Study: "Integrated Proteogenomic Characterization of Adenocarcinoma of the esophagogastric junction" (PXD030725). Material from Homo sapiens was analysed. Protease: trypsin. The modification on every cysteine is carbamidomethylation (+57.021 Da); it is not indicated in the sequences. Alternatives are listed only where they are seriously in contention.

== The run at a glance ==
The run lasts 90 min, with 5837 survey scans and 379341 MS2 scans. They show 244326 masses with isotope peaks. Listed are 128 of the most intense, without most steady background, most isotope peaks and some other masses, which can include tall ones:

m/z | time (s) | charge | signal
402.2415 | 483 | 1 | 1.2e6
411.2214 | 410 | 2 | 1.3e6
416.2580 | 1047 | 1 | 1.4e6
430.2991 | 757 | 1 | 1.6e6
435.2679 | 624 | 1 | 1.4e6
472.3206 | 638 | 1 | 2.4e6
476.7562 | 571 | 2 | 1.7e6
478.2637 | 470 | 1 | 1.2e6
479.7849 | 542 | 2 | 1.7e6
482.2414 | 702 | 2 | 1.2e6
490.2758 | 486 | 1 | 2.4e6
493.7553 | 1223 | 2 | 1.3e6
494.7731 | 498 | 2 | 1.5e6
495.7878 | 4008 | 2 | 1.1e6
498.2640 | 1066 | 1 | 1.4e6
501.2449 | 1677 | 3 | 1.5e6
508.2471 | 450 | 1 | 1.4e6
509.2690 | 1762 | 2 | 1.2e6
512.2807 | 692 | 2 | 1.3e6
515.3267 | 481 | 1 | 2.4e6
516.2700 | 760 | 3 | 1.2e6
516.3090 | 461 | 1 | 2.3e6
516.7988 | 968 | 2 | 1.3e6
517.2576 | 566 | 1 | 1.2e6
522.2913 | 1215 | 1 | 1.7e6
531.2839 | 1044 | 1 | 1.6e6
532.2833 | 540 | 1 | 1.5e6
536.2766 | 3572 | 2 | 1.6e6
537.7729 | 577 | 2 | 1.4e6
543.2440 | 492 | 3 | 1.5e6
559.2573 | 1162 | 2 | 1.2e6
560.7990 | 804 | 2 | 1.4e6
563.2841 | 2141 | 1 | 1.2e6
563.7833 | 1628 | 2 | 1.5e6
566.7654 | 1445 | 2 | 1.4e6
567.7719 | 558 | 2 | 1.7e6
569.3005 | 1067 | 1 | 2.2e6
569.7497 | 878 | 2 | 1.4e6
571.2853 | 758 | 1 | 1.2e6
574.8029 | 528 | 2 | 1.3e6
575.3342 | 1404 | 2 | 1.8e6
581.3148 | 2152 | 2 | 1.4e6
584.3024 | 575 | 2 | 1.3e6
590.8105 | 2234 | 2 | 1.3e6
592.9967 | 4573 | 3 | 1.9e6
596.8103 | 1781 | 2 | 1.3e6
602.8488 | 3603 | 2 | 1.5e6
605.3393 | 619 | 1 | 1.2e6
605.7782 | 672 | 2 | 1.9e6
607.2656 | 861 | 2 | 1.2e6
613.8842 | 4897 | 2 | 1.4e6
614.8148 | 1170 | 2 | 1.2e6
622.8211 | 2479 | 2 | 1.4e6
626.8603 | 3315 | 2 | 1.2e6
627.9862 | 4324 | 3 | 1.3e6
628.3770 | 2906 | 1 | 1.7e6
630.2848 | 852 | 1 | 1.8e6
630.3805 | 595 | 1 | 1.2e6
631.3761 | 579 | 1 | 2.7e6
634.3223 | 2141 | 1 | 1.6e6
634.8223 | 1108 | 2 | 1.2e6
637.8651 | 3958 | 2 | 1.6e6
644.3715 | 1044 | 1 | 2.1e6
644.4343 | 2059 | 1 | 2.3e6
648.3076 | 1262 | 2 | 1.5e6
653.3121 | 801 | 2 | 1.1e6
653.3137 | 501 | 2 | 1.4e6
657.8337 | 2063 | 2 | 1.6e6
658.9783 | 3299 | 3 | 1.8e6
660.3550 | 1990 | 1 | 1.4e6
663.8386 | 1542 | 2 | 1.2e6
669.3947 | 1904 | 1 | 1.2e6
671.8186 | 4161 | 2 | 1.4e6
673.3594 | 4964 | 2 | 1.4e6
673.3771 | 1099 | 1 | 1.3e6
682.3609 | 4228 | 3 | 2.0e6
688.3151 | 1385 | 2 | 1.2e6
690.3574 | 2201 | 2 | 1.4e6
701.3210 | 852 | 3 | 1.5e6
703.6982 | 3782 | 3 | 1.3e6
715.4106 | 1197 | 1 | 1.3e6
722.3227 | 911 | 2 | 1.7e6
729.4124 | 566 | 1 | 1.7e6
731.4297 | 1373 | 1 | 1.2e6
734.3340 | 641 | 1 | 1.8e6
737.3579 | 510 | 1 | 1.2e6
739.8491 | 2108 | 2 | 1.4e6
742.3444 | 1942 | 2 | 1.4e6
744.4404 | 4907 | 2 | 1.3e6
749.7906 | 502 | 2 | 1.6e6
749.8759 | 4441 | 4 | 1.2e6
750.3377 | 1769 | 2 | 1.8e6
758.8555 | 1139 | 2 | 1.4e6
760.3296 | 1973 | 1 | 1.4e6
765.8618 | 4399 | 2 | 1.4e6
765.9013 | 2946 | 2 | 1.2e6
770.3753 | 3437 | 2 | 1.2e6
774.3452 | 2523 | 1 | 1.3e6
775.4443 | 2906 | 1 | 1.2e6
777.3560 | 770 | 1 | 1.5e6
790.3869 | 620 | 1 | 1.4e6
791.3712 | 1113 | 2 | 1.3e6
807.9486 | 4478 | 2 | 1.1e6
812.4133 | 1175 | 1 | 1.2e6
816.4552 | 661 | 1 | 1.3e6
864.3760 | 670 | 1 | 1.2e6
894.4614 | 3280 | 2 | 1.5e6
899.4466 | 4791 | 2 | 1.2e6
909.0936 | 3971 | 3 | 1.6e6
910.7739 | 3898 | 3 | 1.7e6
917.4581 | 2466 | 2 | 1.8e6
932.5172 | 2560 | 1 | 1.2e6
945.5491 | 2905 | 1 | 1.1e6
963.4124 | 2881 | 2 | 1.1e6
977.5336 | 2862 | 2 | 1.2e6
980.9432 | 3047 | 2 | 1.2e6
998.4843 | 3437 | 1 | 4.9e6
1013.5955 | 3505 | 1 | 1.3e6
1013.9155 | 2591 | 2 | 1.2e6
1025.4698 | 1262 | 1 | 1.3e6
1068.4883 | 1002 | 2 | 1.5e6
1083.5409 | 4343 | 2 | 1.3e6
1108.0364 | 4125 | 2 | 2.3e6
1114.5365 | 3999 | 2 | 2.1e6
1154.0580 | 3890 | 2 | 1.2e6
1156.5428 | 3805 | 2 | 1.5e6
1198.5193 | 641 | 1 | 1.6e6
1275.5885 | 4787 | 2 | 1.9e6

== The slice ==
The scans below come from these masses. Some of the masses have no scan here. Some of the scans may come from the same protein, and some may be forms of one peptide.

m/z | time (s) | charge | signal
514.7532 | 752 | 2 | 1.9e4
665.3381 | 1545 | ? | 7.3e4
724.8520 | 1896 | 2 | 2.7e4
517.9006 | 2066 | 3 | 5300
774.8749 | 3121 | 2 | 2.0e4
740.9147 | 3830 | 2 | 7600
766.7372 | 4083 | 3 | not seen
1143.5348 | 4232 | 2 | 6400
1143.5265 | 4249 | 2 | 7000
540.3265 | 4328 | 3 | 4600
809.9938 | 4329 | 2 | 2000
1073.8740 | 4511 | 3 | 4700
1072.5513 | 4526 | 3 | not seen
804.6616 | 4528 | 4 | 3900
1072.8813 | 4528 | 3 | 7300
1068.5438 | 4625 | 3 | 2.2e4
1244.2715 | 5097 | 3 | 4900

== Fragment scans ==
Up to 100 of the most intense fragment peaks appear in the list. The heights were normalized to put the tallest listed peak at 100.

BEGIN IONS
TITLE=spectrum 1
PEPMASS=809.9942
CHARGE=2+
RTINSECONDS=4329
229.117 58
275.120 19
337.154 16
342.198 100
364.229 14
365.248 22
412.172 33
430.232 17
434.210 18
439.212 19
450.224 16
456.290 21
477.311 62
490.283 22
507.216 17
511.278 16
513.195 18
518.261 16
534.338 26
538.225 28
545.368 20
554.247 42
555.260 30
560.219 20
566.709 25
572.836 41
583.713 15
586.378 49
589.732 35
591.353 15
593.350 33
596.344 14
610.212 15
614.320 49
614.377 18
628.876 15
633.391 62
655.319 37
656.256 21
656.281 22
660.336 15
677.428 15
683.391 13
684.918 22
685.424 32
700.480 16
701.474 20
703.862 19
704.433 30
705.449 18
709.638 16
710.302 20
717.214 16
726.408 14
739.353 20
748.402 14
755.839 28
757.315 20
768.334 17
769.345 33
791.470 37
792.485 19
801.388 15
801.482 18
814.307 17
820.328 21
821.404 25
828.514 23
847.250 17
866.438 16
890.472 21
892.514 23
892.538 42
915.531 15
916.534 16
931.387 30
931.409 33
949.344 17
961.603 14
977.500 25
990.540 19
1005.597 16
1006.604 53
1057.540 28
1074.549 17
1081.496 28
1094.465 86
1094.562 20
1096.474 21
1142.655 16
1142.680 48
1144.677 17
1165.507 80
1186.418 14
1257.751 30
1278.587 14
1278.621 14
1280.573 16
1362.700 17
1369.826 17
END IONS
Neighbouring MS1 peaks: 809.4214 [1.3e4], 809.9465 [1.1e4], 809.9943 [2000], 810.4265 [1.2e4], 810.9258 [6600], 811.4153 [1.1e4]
Annotated peaks: 534.338 y4; 591.353 y5; 704.433 y6; 791.470 y7; 892.514 y8; 1005.597 y9; 1142.680 y10; 684.918 y12++; 364.229 b3; 477.311 b4; 614.377 b5; 828.514 b7; 915.531 b8; 586.378 a5; 801.482 p-NH3++; 685.424 y12++ 13C; 916.534 b8 13C
ID: HILLHLTSLGVLFR
Match confidence: 90%
Source protein: Hexokinase-3 (HK3, P52790)

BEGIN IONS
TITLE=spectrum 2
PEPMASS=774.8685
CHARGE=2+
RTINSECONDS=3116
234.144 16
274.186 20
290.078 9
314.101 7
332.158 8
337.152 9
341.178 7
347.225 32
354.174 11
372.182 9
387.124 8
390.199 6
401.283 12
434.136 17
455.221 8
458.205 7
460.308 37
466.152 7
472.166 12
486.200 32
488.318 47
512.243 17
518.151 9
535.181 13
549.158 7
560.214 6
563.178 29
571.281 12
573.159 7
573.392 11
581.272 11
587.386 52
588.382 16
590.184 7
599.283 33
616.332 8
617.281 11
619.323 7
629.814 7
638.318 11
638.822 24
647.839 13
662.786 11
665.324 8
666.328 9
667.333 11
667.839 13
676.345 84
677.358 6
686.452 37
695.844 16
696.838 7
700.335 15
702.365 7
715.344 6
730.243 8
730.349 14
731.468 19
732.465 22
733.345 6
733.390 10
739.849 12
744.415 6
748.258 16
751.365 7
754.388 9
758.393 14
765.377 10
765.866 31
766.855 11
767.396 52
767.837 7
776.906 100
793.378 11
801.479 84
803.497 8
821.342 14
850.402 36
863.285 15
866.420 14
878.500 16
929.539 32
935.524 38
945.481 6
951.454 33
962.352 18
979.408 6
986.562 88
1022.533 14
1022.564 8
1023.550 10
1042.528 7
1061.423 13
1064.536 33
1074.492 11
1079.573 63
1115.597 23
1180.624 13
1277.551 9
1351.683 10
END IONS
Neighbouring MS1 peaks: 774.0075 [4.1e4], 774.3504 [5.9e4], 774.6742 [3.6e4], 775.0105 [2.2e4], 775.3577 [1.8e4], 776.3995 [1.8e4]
Annotated peaks: 401.283 y3; 488.318 y4; 587.386 y5; 686.452 y6; 801.479 y7; 929.539 y8; 986.562 y9; 1115.597 y10; 638.318 y11++; 695.844 y12++; 434.136 b4; 563.178 b5; 748.258 b7; 863.285 b8; 962.352 b9; 1061.423 b10; 629.814 y11-NH3++; 730.349 y13-H2O++; 730.243 b7-H2O; 535.181 a5; 765.866 p-H2O++
ID: ASDCEGQDVVSLLR
Match confidence: 99%
Source protein: Hexokinase-3 (HK3, P52790)

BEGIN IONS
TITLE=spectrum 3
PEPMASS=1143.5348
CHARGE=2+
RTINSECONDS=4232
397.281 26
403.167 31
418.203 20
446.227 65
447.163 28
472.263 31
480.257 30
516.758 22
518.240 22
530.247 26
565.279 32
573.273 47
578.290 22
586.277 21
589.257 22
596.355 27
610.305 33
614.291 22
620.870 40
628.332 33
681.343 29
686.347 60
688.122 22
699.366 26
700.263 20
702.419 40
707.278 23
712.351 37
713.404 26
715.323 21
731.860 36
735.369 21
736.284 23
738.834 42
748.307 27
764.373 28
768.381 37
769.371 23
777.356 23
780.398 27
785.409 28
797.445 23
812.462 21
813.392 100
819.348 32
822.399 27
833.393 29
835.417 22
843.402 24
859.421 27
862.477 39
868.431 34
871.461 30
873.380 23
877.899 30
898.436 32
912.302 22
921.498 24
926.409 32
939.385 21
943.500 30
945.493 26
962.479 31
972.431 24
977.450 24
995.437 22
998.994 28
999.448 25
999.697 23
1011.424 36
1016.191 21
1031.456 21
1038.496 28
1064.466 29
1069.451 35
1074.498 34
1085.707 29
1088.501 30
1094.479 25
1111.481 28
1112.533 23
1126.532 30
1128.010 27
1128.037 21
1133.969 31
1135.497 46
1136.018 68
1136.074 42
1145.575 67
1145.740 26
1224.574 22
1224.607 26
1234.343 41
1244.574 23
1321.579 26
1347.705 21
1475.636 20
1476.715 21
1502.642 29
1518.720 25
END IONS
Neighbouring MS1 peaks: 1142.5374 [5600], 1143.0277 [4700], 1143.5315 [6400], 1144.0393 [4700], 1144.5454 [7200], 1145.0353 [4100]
Annotated peaks: 998.994 y18++; 403.167 b3; 573.273 b5; 686.347 b6; 785.409 b7; 943.500 b9
ID: CEIGLIVGTGTNACYMEELR
Match confidence: 90%
Source protein: Hexokinase-3 (HK3, P52790)

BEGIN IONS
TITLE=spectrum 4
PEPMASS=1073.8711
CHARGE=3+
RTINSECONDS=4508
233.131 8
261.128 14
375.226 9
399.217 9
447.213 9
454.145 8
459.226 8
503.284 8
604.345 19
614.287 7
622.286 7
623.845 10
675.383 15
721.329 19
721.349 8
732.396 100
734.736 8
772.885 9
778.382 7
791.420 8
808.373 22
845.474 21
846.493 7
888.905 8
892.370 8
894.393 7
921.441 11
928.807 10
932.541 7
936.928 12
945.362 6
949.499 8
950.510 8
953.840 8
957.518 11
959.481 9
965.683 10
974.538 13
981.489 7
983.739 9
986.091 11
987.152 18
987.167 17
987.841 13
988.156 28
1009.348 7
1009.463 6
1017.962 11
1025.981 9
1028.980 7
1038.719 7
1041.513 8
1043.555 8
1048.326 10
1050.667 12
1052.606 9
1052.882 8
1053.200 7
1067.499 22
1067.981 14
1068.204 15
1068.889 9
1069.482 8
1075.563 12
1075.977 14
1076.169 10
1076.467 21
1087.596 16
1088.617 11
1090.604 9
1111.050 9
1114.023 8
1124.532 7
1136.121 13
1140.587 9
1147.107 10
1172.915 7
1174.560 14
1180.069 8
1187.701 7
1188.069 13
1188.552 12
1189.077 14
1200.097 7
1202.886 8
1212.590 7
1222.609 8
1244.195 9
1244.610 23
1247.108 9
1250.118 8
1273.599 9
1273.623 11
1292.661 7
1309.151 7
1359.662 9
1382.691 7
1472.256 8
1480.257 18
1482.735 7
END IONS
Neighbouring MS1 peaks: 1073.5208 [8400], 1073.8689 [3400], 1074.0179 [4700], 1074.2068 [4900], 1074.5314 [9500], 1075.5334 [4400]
Annotated peaks: 503.284 y5; 604.345 y6; 675.383 y7; 732.396 y8; 845.474 y9; 974.538 y10; 1087.596 y11; 1250.118 y25++; 1480.257 y29++; 987.167 y29+++; 261.128 b2; 459.226 b4; 622.286 b5; 721.349 b6; 778.382 b7; 808.373 b15++; 894.393 b17++; 1188.069 b22++; 1244.610 b23++; 957.518 y10-NH3; 1212.590 y24-H2O++; 233.131 a2; 1068.204 p-NH3+++
ID: M[+15.9949]LPTYVGSTPHGTEQGDFVVLELGATGASLR
Match confidence: 90%
Source protein: Hexokinase-3 (HK3, P52790)

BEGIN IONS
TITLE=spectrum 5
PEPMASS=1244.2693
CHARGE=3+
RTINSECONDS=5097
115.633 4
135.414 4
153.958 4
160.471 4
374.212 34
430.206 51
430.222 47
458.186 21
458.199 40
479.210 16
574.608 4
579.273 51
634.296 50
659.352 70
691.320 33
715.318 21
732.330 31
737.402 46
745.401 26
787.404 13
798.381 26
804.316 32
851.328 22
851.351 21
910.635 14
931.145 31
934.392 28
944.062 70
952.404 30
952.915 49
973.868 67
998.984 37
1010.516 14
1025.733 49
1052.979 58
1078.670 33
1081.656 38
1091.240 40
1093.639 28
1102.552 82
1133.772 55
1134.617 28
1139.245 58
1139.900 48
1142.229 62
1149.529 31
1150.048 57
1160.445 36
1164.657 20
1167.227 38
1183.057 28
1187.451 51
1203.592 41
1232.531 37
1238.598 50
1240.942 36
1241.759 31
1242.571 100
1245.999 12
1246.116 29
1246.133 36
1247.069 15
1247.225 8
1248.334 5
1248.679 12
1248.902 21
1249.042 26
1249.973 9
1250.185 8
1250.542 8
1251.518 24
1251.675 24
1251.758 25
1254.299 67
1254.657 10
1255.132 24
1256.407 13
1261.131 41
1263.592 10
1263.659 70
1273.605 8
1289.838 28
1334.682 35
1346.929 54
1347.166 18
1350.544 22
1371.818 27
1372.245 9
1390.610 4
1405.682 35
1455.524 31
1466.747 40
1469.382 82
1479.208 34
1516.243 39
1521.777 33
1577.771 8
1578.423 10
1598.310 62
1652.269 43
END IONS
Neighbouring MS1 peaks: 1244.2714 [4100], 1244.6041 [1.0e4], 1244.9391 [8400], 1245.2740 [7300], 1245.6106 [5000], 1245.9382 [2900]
Annotated peaks: 374.212 y4; 659.352 y7; 1577.771 y31++; 430.206 b4; 634.296 b6; 691.320 b7; 851.351 b8; 952.404 b9; 1479.208 b28++; 934.392 b9-H2O; 1405.682 b27-H2O++; 1238.598 p-NH3+++
ID: CGVLFGGCTSPALLSQGSILLEHVAEMEDPSTGAAR
Match confidence: 90%
Source protein: Hexokinase-3 (HK3, P52790)

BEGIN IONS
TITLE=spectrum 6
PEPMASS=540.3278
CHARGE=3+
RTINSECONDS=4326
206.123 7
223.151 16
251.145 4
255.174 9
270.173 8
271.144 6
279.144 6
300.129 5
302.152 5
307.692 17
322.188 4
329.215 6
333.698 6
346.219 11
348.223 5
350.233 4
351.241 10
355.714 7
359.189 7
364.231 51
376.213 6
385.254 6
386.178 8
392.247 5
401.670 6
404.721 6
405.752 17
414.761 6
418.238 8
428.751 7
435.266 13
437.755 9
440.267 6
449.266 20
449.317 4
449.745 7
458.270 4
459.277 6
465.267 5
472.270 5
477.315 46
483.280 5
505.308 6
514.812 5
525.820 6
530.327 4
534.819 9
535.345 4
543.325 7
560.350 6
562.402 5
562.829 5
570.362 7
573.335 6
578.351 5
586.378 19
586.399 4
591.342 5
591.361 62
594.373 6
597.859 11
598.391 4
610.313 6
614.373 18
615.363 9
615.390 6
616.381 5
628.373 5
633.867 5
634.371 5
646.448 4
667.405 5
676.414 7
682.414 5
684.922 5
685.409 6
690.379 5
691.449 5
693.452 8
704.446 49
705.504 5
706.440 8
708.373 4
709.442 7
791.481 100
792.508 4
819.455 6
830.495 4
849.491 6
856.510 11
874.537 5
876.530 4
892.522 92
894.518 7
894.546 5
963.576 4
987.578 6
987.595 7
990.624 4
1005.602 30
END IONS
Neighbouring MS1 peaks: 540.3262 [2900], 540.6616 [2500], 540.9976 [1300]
Same neutral mass as scan 1, at another charge and at about the same time. Shared peaks include that scan's b4, b5, y5, y6, y7, y8, y9 and y12++.
Annotated peaks: 322.188 y2; 435.266 y3; 591.361 y5; 704.446 y6; 791.481 y7; 892.522 y8; 1005.602 y9; 628.373 y11++; 684.922 y12++; 364.231 b3; 477.315 b4; 614.373 b5; 307.692 b5++; 414.761 b7++; 458.270 b8++; 514.812 b9++; 543.325 b10++; 418.238 y3-NH3; 437.755 y8-H2O++; 987.595 y9-H2O; 562.829 y10-H2O++; 676.414 y12-NH3++; 346.219 b3-H2O; 709.442 b6-H2O; 405.752 b7-H2O++; 449.266 b8-H2O++; 223.151 a2; 586.378 a5; 359.189 internal-TSLG
ID: HILLHLTSLGVLFR
Match confidence: 99%
Source protein: Hexokinase-3 (HK3, P52790)

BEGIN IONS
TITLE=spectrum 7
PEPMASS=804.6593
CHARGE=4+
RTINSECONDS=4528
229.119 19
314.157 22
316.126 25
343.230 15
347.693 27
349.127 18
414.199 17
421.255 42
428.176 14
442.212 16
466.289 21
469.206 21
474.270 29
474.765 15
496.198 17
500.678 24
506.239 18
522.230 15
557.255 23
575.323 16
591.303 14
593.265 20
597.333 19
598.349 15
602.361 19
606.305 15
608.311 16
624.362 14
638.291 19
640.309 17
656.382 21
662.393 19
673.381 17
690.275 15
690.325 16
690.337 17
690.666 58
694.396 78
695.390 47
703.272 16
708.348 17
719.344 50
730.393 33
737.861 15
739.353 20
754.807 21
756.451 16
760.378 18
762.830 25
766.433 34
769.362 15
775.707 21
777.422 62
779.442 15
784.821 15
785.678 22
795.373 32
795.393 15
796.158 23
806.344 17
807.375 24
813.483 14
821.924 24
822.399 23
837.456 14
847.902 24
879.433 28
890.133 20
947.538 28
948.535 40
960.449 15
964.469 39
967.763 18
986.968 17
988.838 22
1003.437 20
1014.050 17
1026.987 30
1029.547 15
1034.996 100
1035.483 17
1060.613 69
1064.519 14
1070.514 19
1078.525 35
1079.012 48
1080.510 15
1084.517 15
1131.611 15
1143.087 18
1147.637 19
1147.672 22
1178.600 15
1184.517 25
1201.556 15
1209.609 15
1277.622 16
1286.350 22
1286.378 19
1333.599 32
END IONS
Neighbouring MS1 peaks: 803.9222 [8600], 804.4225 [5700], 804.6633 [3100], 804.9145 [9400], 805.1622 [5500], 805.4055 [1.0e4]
Annotated peaks: 606.305 y5; 1201.556 y10; 1034.996 y19++; 690.337 y19+++; 1078.525 y20++; 719.344 y20+++; 1277.622 y24++; 421.255 b4; 662.393 b6; 777.422 b7; 947.538 b9; 474.270 b9++; 1060.613 b10; 1147.637 b11; 730.393 b15++; 837.456 b17++; 1184.517 y10-NH3; 1131.611 b22-H2O++; 414.199 internal-QDLG; 428.176 internal-PGASD
ID: VHAILQDLGLSPGASDVELVQHVCAAVCTR
Match confidence: 90%
Source protein: Hexokinase-3 (HK3, P52790)

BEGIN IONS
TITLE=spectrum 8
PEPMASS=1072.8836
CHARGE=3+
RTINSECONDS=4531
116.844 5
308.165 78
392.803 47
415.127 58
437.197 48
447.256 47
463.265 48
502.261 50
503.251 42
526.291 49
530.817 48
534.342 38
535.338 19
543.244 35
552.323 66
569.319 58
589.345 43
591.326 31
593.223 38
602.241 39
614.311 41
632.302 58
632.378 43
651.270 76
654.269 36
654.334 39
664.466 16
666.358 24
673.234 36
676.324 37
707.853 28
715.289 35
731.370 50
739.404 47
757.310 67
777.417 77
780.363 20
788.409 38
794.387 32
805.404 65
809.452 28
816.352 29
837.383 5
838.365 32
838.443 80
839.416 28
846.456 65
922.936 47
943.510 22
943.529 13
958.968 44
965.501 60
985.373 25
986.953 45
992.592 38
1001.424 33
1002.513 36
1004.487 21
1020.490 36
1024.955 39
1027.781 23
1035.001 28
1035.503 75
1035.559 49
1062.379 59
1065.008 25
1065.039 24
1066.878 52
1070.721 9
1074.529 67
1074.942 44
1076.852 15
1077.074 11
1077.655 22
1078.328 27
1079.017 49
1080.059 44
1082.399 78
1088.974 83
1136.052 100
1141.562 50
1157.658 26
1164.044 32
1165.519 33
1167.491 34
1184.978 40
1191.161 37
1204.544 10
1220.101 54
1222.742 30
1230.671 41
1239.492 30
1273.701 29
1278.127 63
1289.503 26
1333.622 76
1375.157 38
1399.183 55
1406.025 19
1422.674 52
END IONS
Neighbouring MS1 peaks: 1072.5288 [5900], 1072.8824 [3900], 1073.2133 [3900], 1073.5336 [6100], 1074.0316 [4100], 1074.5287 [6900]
Annotated peaks: 837.383 y7; 707.853 y12++; 922.936 y16++; 986.953 y18++; 1035.503 y19++; 1079.017 y20++; 1164.044 y22++; 1278.127 y24++; 534.342 b5; 777.417 b7; 530.817 b10++; 1333.622 y25-NH3++; 1066.878 p-H2O+++
ID: VHAILQDLGLSPGASDVELVQ[+0.9840]HVCAAVCTR
Match confidence: 30%
Source protein: Hexokinase-3 (HK3, P52790), if the peptide is right

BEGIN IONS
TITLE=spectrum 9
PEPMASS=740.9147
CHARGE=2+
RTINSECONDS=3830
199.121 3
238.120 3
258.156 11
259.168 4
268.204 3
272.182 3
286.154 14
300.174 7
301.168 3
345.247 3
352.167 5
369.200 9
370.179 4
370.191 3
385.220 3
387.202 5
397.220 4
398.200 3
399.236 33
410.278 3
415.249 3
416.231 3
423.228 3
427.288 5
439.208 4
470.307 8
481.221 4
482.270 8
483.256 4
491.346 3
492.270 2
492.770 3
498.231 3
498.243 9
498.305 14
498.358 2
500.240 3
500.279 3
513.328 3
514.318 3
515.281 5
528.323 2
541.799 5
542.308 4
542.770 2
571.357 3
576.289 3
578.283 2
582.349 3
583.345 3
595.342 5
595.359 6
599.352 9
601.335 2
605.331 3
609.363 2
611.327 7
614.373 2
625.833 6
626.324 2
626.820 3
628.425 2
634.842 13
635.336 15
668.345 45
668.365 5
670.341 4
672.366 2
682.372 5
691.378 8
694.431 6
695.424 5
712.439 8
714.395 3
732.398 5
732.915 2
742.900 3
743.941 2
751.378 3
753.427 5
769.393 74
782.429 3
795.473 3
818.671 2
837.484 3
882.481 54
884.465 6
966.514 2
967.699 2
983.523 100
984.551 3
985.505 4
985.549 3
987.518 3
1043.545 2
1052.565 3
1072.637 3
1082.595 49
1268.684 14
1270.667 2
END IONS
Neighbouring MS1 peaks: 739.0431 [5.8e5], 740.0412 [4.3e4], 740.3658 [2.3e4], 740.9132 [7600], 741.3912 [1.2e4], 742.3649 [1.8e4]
Annotated peaks: 369.200 y3; 498.243 y4; 611.327 y5; 668.345 y6; 769.393 y7; 882.481 y8; 983.523 y9; 492.270 y9++; 1082.595 y10; 541.799 y10++; 1268.684 y11; 634.842 y11++; 691.378 y12++; 399.236 b3; 498.305 b4; 599.352 b5; 712.439 b6; 352.167 y3-NH3; 481.221 y4-NH3; 751.378 y7-H2O; 966.514 y9-NH3; 483.256 y9-H2O++; 625.833 y11-H2O++; 626.324 y11-NH3++; 682.372 y12-H2O++; 694.431 b6-H2O; 795.473 b7-H2O; 571.357 a5; 732.398 p-NH3++; 286.154 internal-WV; 387.202 internal-WVT; 492.770 y9++ 13C; 626.820 y11-NH3++ 13C
ID: VLWVTLTGIEGHR
Match confidence: 99%
Source protein: Hexokinase-3 (HK3, P52790)

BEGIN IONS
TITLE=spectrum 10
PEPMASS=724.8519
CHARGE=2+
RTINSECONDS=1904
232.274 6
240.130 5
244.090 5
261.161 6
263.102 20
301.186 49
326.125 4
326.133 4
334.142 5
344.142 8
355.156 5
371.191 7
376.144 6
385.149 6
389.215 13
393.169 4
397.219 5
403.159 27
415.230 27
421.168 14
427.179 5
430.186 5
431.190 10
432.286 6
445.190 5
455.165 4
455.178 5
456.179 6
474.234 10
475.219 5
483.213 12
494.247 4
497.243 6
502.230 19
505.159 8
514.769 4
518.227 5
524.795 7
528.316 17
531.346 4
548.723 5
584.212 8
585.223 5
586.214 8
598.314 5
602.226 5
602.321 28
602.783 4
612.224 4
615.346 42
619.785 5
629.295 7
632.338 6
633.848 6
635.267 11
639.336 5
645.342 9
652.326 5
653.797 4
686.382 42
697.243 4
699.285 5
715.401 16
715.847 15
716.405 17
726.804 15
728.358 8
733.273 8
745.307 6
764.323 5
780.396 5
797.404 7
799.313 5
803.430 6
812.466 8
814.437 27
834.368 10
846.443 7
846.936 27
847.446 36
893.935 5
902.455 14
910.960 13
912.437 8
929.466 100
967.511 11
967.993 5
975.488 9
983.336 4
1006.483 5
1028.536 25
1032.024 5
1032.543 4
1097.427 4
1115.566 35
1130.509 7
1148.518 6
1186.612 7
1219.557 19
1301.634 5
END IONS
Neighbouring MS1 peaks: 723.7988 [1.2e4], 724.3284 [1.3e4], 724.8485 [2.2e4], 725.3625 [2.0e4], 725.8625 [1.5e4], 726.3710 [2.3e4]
Annotated peaks: 301.186 y3; 415.230 y4; 528.316 y5; 615.346 y6; 686.382 y7; 814.437 y8; 929.466 y9; 1028.536 y10; 514.769 y10++; 1115.566 y11; 1186.612 y12; 1301.634 y13; 263.102 b2; 334.142 b3; 421.168 b4; 635.267 b6; 834.368 b8; 1148.518 b11; 397.219 y4-H2O; 598.314 y6-NH3; 797.404 y8-NH3; 912.437 y9-NH3; 403.159 b4-H2O; 502.230 b5-H2O; 745.307 b7-H2O; 1130.509 b11-H2O; 715.847 p-H2O++
ID: FDASVDQASINPGK
Match confidence: 99%
Source protein: Hexokinase-3 (HK3, P52790)

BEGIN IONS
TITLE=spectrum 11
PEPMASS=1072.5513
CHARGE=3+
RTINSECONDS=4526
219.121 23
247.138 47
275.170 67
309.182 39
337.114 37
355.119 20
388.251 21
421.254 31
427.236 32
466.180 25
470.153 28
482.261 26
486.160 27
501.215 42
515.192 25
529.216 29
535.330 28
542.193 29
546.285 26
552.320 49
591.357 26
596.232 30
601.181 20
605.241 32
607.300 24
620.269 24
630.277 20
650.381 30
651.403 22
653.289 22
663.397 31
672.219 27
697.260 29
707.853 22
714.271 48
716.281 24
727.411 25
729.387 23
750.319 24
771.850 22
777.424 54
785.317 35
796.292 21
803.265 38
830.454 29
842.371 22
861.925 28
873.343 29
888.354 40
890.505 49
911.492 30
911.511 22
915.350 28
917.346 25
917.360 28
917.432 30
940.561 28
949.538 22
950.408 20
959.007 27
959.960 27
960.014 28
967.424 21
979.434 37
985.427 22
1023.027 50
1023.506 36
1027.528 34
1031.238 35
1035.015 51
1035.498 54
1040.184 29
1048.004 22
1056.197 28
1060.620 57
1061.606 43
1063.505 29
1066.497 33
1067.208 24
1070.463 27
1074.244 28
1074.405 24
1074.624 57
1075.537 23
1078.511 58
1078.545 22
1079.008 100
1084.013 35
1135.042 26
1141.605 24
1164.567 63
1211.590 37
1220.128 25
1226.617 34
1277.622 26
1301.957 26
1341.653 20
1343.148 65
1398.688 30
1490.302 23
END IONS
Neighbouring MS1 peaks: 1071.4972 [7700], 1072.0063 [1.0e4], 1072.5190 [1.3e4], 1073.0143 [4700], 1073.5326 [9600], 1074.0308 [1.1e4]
Same neutral mass as scan 7, in a different charge state and at about the same time. The peaks in common include that scan's b4, b7, b10, y19++, y20++ and y24++.
Annotated peaks: 1035.015 y19++; 1078.511 y20++; 1135.042 y21++; 1220.128 y23++; 1277.622 y24++; 1341.653 y25++; 421.254 b4; 777.424 b7; 890.505 b8; 1060.620 b10; 1211.590 y23-NH3++; 219.121 b2-H2O; 1079.008 y20++ 13C
ID: VHAILQDLGLSPGASDVELVQHVCAAVCTR
Match confidence: 90%
Source protein: Hexokinase-3 (HK3, P52790)

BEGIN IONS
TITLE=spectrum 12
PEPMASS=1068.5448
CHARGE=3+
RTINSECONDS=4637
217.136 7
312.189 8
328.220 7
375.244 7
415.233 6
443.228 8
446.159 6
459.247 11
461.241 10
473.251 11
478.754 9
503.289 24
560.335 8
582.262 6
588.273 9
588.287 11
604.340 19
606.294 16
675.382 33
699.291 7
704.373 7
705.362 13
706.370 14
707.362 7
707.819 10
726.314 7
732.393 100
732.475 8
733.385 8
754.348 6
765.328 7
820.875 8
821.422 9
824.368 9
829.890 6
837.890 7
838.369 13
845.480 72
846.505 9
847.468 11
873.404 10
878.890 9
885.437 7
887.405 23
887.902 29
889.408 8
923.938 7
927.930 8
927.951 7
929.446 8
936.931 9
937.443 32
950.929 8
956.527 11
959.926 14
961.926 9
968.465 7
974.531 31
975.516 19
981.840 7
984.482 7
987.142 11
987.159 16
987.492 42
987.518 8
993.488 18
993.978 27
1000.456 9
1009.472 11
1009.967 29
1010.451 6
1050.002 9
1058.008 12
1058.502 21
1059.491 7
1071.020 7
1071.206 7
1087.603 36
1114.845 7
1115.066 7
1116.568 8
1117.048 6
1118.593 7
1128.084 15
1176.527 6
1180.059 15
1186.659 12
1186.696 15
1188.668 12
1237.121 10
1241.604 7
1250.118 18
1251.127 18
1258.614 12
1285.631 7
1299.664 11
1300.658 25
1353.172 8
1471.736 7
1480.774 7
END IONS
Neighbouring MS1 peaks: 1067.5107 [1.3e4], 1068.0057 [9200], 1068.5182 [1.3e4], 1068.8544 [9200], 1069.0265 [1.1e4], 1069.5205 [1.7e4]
Against scan 4, the neutral mass is about 15.98 Da lighter. The peaks in common include scan 4's y6, y7, y8, y9, y10, y11, y25++ and y29+++. Shifted by that mass, divided by the ion's charge: scan 4's b5 to 606.294, b6 to 705.362, b22++ to 1180.059.
Annotated peaks: 503.289 y5; 604.340 y6; 675.382 y7; 732.393 y8; 845.480 y9; 974.531 y10; 1087.603 y11; 1186.696 y12; 1250.118 y25++; 1299.664 y26++; 987.159 y29+++; 443.228 b4; 606.294 b5; 705.362 b6; 1241.604 b12; 959.926 b18++; 1009.472 b19++; 1180.059 b22++; 1300.658 b25++; 956.527 y10-H2O; 478.754 y10-H2O++; 1118.593 y22-H2O++; 1471.736 y29-NH3++; 588.287 b5-H2O; 950.929 b18-H2O++; 1000.456 b19-H2O++; 1050.002 b20-H2O++; 217.136 a2; 415.233 a4; 312.189 internal-LPT; 461.241 internal-PTYV; 987.492 y29+++ 13C
ID: MLPTYVGSTPHGTEQGDFVVLELGATGASLR
Match confidence: 90%
Source protein: Hexokinase-3 (HK3, P52790)

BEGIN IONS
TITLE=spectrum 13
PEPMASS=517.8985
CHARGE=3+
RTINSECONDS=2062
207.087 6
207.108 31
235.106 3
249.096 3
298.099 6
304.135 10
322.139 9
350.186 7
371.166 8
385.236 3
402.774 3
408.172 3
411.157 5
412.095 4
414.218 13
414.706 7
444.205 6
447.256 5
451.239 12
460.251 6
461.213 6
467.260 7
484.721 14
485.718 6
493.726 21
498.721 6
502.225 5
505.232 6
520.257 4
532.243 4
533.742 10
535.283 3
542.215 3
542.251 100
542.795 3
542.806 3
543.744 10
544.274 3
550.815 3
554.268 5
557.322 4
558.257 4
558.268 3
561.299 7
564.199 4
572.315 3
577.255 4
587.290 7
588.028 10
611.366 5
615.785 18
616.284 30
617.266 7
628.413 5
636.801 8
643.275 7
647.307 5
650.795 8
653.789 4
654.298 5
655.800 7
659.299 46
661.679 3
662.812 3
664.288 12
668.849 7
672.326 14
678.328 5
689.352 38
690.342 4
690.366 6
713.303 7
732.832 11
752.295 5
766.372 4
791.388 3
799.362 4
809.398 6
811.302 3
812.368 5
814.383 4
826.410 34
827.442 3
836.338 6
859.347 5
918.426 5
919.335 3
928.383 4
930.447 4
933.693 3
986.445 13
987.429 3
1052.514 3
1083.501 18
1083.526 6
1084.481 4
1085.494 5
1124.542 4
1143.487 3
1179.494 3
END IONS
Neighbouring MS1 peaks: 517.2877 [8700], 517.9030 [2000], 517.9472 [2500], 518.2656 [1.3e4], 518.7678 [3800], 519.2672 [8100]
Annotated peaks: 460.251 y4; 561.299 y5; 689.352 y6; 826.410 y7; 986.445 y8; 493.726 y8++; 1083.501 y9; 542.251 y9++; 615.785 y10++; 659.299 y11++; 732.832 y12++; 235.106 b2; 322.139 b3; 544.274 y5-NH3; 672.326 y6-NH3; 809.398 y7-NH3; 484.721 y8-H2O++; 533.742 y9-NH3++; 650.795 y11-NH3++; 304.135 b3-H2O; 542.215 internal-FPCH
ID: SFSFPCHQTGLDR
Match confidence: 99%
Source protein: Hexokinase-3 (HK3, P52790)

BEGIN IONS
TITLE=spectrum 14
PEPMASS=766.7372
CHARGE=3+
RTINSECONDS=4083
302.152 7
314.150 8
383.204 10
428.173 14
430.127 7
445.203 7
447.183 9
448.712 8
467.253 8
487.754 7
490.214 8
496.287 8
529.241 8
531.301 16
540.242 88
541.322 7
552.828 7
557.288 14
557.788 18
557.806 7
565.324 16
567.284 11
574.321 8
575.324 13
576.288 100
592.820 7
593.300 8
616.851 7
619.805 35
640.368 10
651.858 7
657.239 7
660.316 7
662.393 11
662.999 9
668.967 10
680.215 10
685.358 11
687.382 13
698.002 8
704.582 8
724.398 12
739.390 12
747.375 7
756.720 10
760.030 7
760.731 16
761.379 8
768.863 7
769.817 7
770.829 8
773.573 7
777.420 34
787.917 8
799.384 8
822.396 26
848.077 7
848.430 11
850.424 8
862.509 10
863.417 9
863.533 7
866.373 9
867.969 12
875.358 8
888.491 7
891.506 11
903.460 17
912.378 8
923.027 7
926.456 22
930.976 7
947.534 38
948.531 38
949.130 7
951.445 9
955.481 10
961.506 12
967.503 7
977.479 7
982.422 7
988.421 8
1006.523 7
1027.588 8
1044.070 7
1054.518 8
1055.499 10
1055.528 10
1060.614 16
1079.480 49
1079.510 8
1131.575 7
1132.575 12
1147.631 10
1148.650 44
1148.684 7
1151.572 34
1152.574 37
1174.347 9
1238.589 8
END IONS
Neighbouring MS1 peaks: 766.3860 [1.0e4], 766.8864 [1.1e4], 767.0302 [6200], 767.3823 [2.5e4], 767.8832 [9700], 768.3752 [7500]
Against scan 7, this peptide measures about 917.42 Da lighter. Shared peaks include scan 7's b6, b7, b9, b10 and b11. Moved by the same mass, divided by the ion's charge: that scan's y19++ to 576.288 (y11++ here), y20++ to 619.805 (y12++ here).
Annotated peaks: 383.204 y3; 496.287 y4; 724.398 y6; 926.456 y8; 1054.518 y10; 1151.572 y11; 576.288 y11++; 1238.589 y12; 619.805 y12++; 662.393 b6; 777.420 b7; 947.534 b9; 1060.614 b10; 1147.631 b11; 574.321 b11++; 787.917 b16++; 822.396 y7-NH3; 567.284 y11-H2O++; 930.976 y18-NH3++; 565.324 b11-H2O++; 760.731 p-H2O+++; 948.531 b9 13C; 1055.528 y10 13C; 1152.574 y11 13C
ID: VHAILQDLGLSPGASDVELVQH
Match confidence: 90%
Source protein: Hexokinase-3 (HK3, P52790)

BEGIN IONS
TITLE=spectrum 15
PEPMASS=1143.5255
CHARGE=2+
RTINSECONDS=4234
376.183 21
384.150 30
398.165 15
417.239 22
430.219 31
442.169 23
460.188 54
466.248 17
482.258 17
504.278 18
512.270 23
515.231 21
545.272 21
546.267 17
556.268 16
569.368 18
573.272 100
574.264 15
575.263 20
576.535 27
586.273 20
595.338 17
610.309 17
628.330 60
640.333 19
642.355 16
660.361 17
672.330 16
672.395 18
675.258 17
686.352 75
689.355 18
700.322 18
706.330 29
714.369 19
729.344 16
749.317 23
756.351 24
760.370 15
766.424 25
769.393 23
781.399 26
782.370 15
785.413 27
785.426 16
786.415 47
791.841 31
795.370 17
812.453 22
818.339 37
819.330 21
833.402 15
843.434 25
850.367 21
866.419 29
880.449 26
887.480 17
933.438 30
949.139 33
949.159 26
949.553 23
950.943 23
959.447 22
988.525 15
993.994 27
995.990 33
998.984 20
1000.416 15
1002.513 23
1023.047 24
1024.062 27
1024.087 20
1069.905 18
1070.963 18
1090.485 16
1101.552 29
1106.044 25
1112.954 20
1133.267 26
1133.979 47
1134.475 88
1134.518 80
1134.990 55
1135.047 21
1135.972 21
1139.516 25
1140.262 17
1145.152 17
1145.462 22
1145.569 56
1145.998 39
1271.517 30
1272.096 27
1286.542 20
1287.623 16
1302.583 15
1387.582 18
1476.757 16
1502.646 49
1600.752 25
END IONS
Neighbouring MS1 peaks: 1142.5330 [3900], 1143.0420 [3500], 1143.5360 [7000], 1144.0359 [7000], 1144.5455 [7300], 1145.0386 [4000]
Same precursor as scan 3 and at about the same time. The peaks in common include scan 3's b5, b6, b7 and y18++.
Annotated peaks: 417.239 y3; 1000.416 y7; 1286.542 y10; 998.984 y18++; 460.188 b4; 573.272 b5; 686.352 b6; 785.426 b7; 1101.552 b11; 791.841 y14-H2O++; 933.438 y17-H2O++; 442.169 b4-H2O; 545.272 a5; 1134.518 p-H2O++; 1134.990 p-NH3++
ID: CEIGLIVGTGTNACYMEELR
Match confidence: 90%
Source protein: Hexokinase-3 (HK3, P52790)

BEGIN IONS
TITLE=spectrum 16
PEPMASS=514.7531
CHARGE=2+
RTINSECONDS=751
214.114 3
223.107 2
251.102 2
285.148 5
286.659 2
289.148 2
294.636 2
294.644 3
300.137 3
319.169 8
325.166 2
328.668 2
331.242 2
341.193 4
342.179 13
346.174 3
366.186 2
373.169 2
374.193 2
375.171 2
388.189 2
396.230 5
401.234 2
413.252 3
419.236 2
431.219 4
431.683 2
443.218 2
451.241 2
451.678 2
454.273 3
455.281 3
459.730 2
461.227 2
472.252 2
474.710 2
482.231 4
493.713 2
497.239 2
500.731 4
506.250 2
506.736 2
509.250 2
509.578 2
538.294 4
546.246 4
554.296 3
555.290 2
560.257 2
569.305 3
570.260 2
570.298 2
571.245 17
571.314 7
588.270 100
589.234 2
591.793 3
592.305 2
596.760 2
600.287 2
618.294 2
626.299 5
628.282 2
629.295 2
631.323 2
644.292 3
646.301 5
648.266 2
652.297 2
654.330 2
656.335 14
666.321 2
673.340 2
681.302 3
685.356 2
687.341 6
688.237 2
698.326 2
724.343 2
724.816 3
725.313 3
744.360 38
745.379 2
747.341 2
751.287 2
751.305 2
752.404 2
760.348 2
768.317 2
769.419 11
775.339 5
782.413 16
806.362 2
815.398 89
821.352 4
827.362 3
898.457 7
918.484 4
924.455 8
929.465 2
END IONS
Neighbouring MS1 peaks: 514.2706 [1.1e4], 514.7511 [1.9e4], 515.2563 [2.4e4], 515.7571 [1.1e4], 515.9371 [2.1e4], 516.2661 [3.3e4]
Annotated peaks: 319.169 y3; 588.270 y6; 294.644 y6++; 687.341 y7; 744.360 y8; 815.398 y9; 342.179 b4; 538.294 b6; 570.260 y6-H2O; 571.245 y6-NH3; 506.250 p-NH3++
ID: NVAGVPGDSGR
Match confidence: 99%
Source protein: Hexokinase-3 (HK3, P52790)
Looks chimeric with: RKDDMELSDLHGK, charge 3, m/z 515.25; its peaks: 341.193 y3; 454.273 y4; 569.305 y5; 656.335 y6; 769.419 y7; 775.339 b6; 898.457 y8

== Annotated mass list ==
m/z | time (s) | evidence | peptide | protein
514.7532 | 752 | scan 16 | NVAGVPGDSGR | HK3
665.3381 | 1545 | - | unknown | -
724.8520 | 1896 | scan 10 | FDASVDQASINPGK | HK3
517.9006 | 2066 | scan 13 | SFSFPCHQTGLDR | HK3
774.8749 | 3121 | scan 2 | ASDCEGQDVVSLLR | HK3
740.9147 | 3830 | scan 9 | VLWVTLTGIEGHR | HK3
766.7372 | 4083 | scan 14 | VHAILQDLGLSPGASDVELVQH | HK3
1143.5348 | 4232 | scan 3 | CEIGLIVGTGTNACYMEELR | HK3
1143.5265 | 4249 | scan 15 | CEIGLIVGTGTNACYMEELR | HK3
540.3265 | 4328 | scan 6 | HILLHLTSLGVLFR | HK3
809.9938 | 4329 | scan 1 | HILLHLTSLGVLFR | HK3
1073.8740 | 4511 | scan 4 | M[+15.9949]LPTYVGSTPHGTEQGDFVVLELGATGASLR | HK3
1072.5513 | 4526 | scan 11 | VHAILQDLGLSPGASDVELVQHVCAAVCTR | HK3
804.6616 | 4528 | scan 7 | VHAILQDLGLSPGASDVELVQHVCAAVCTR | HK3
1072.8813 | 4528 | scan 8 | VHAILQDLGLSPGASDVELVQ[+0.9840]HVCAAVCTR (only a guess) | HK3, if the peptide is right
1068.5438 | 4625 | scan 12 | MLPTYVGSTPHGTEQGDFVVLELGATGASLR | HK3
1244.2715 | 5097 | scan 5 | CGVLFGGCTSPALLSQGSILLEHVAEMEDPSTGAAR | HK3

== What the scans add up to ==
- Scans 1, 2, 3, 4, 5, 6, 7, 9, 10, 11, 12, 13, 14, 15 and 16: 11 peptides of Hexokinase-3 (HK3, P52790). These scans cover residues 74-117, 166-178, 329-394, 631-644, 678-708, 731-744 and 762-775 of its 923 residues. Scan 8 may belong here too.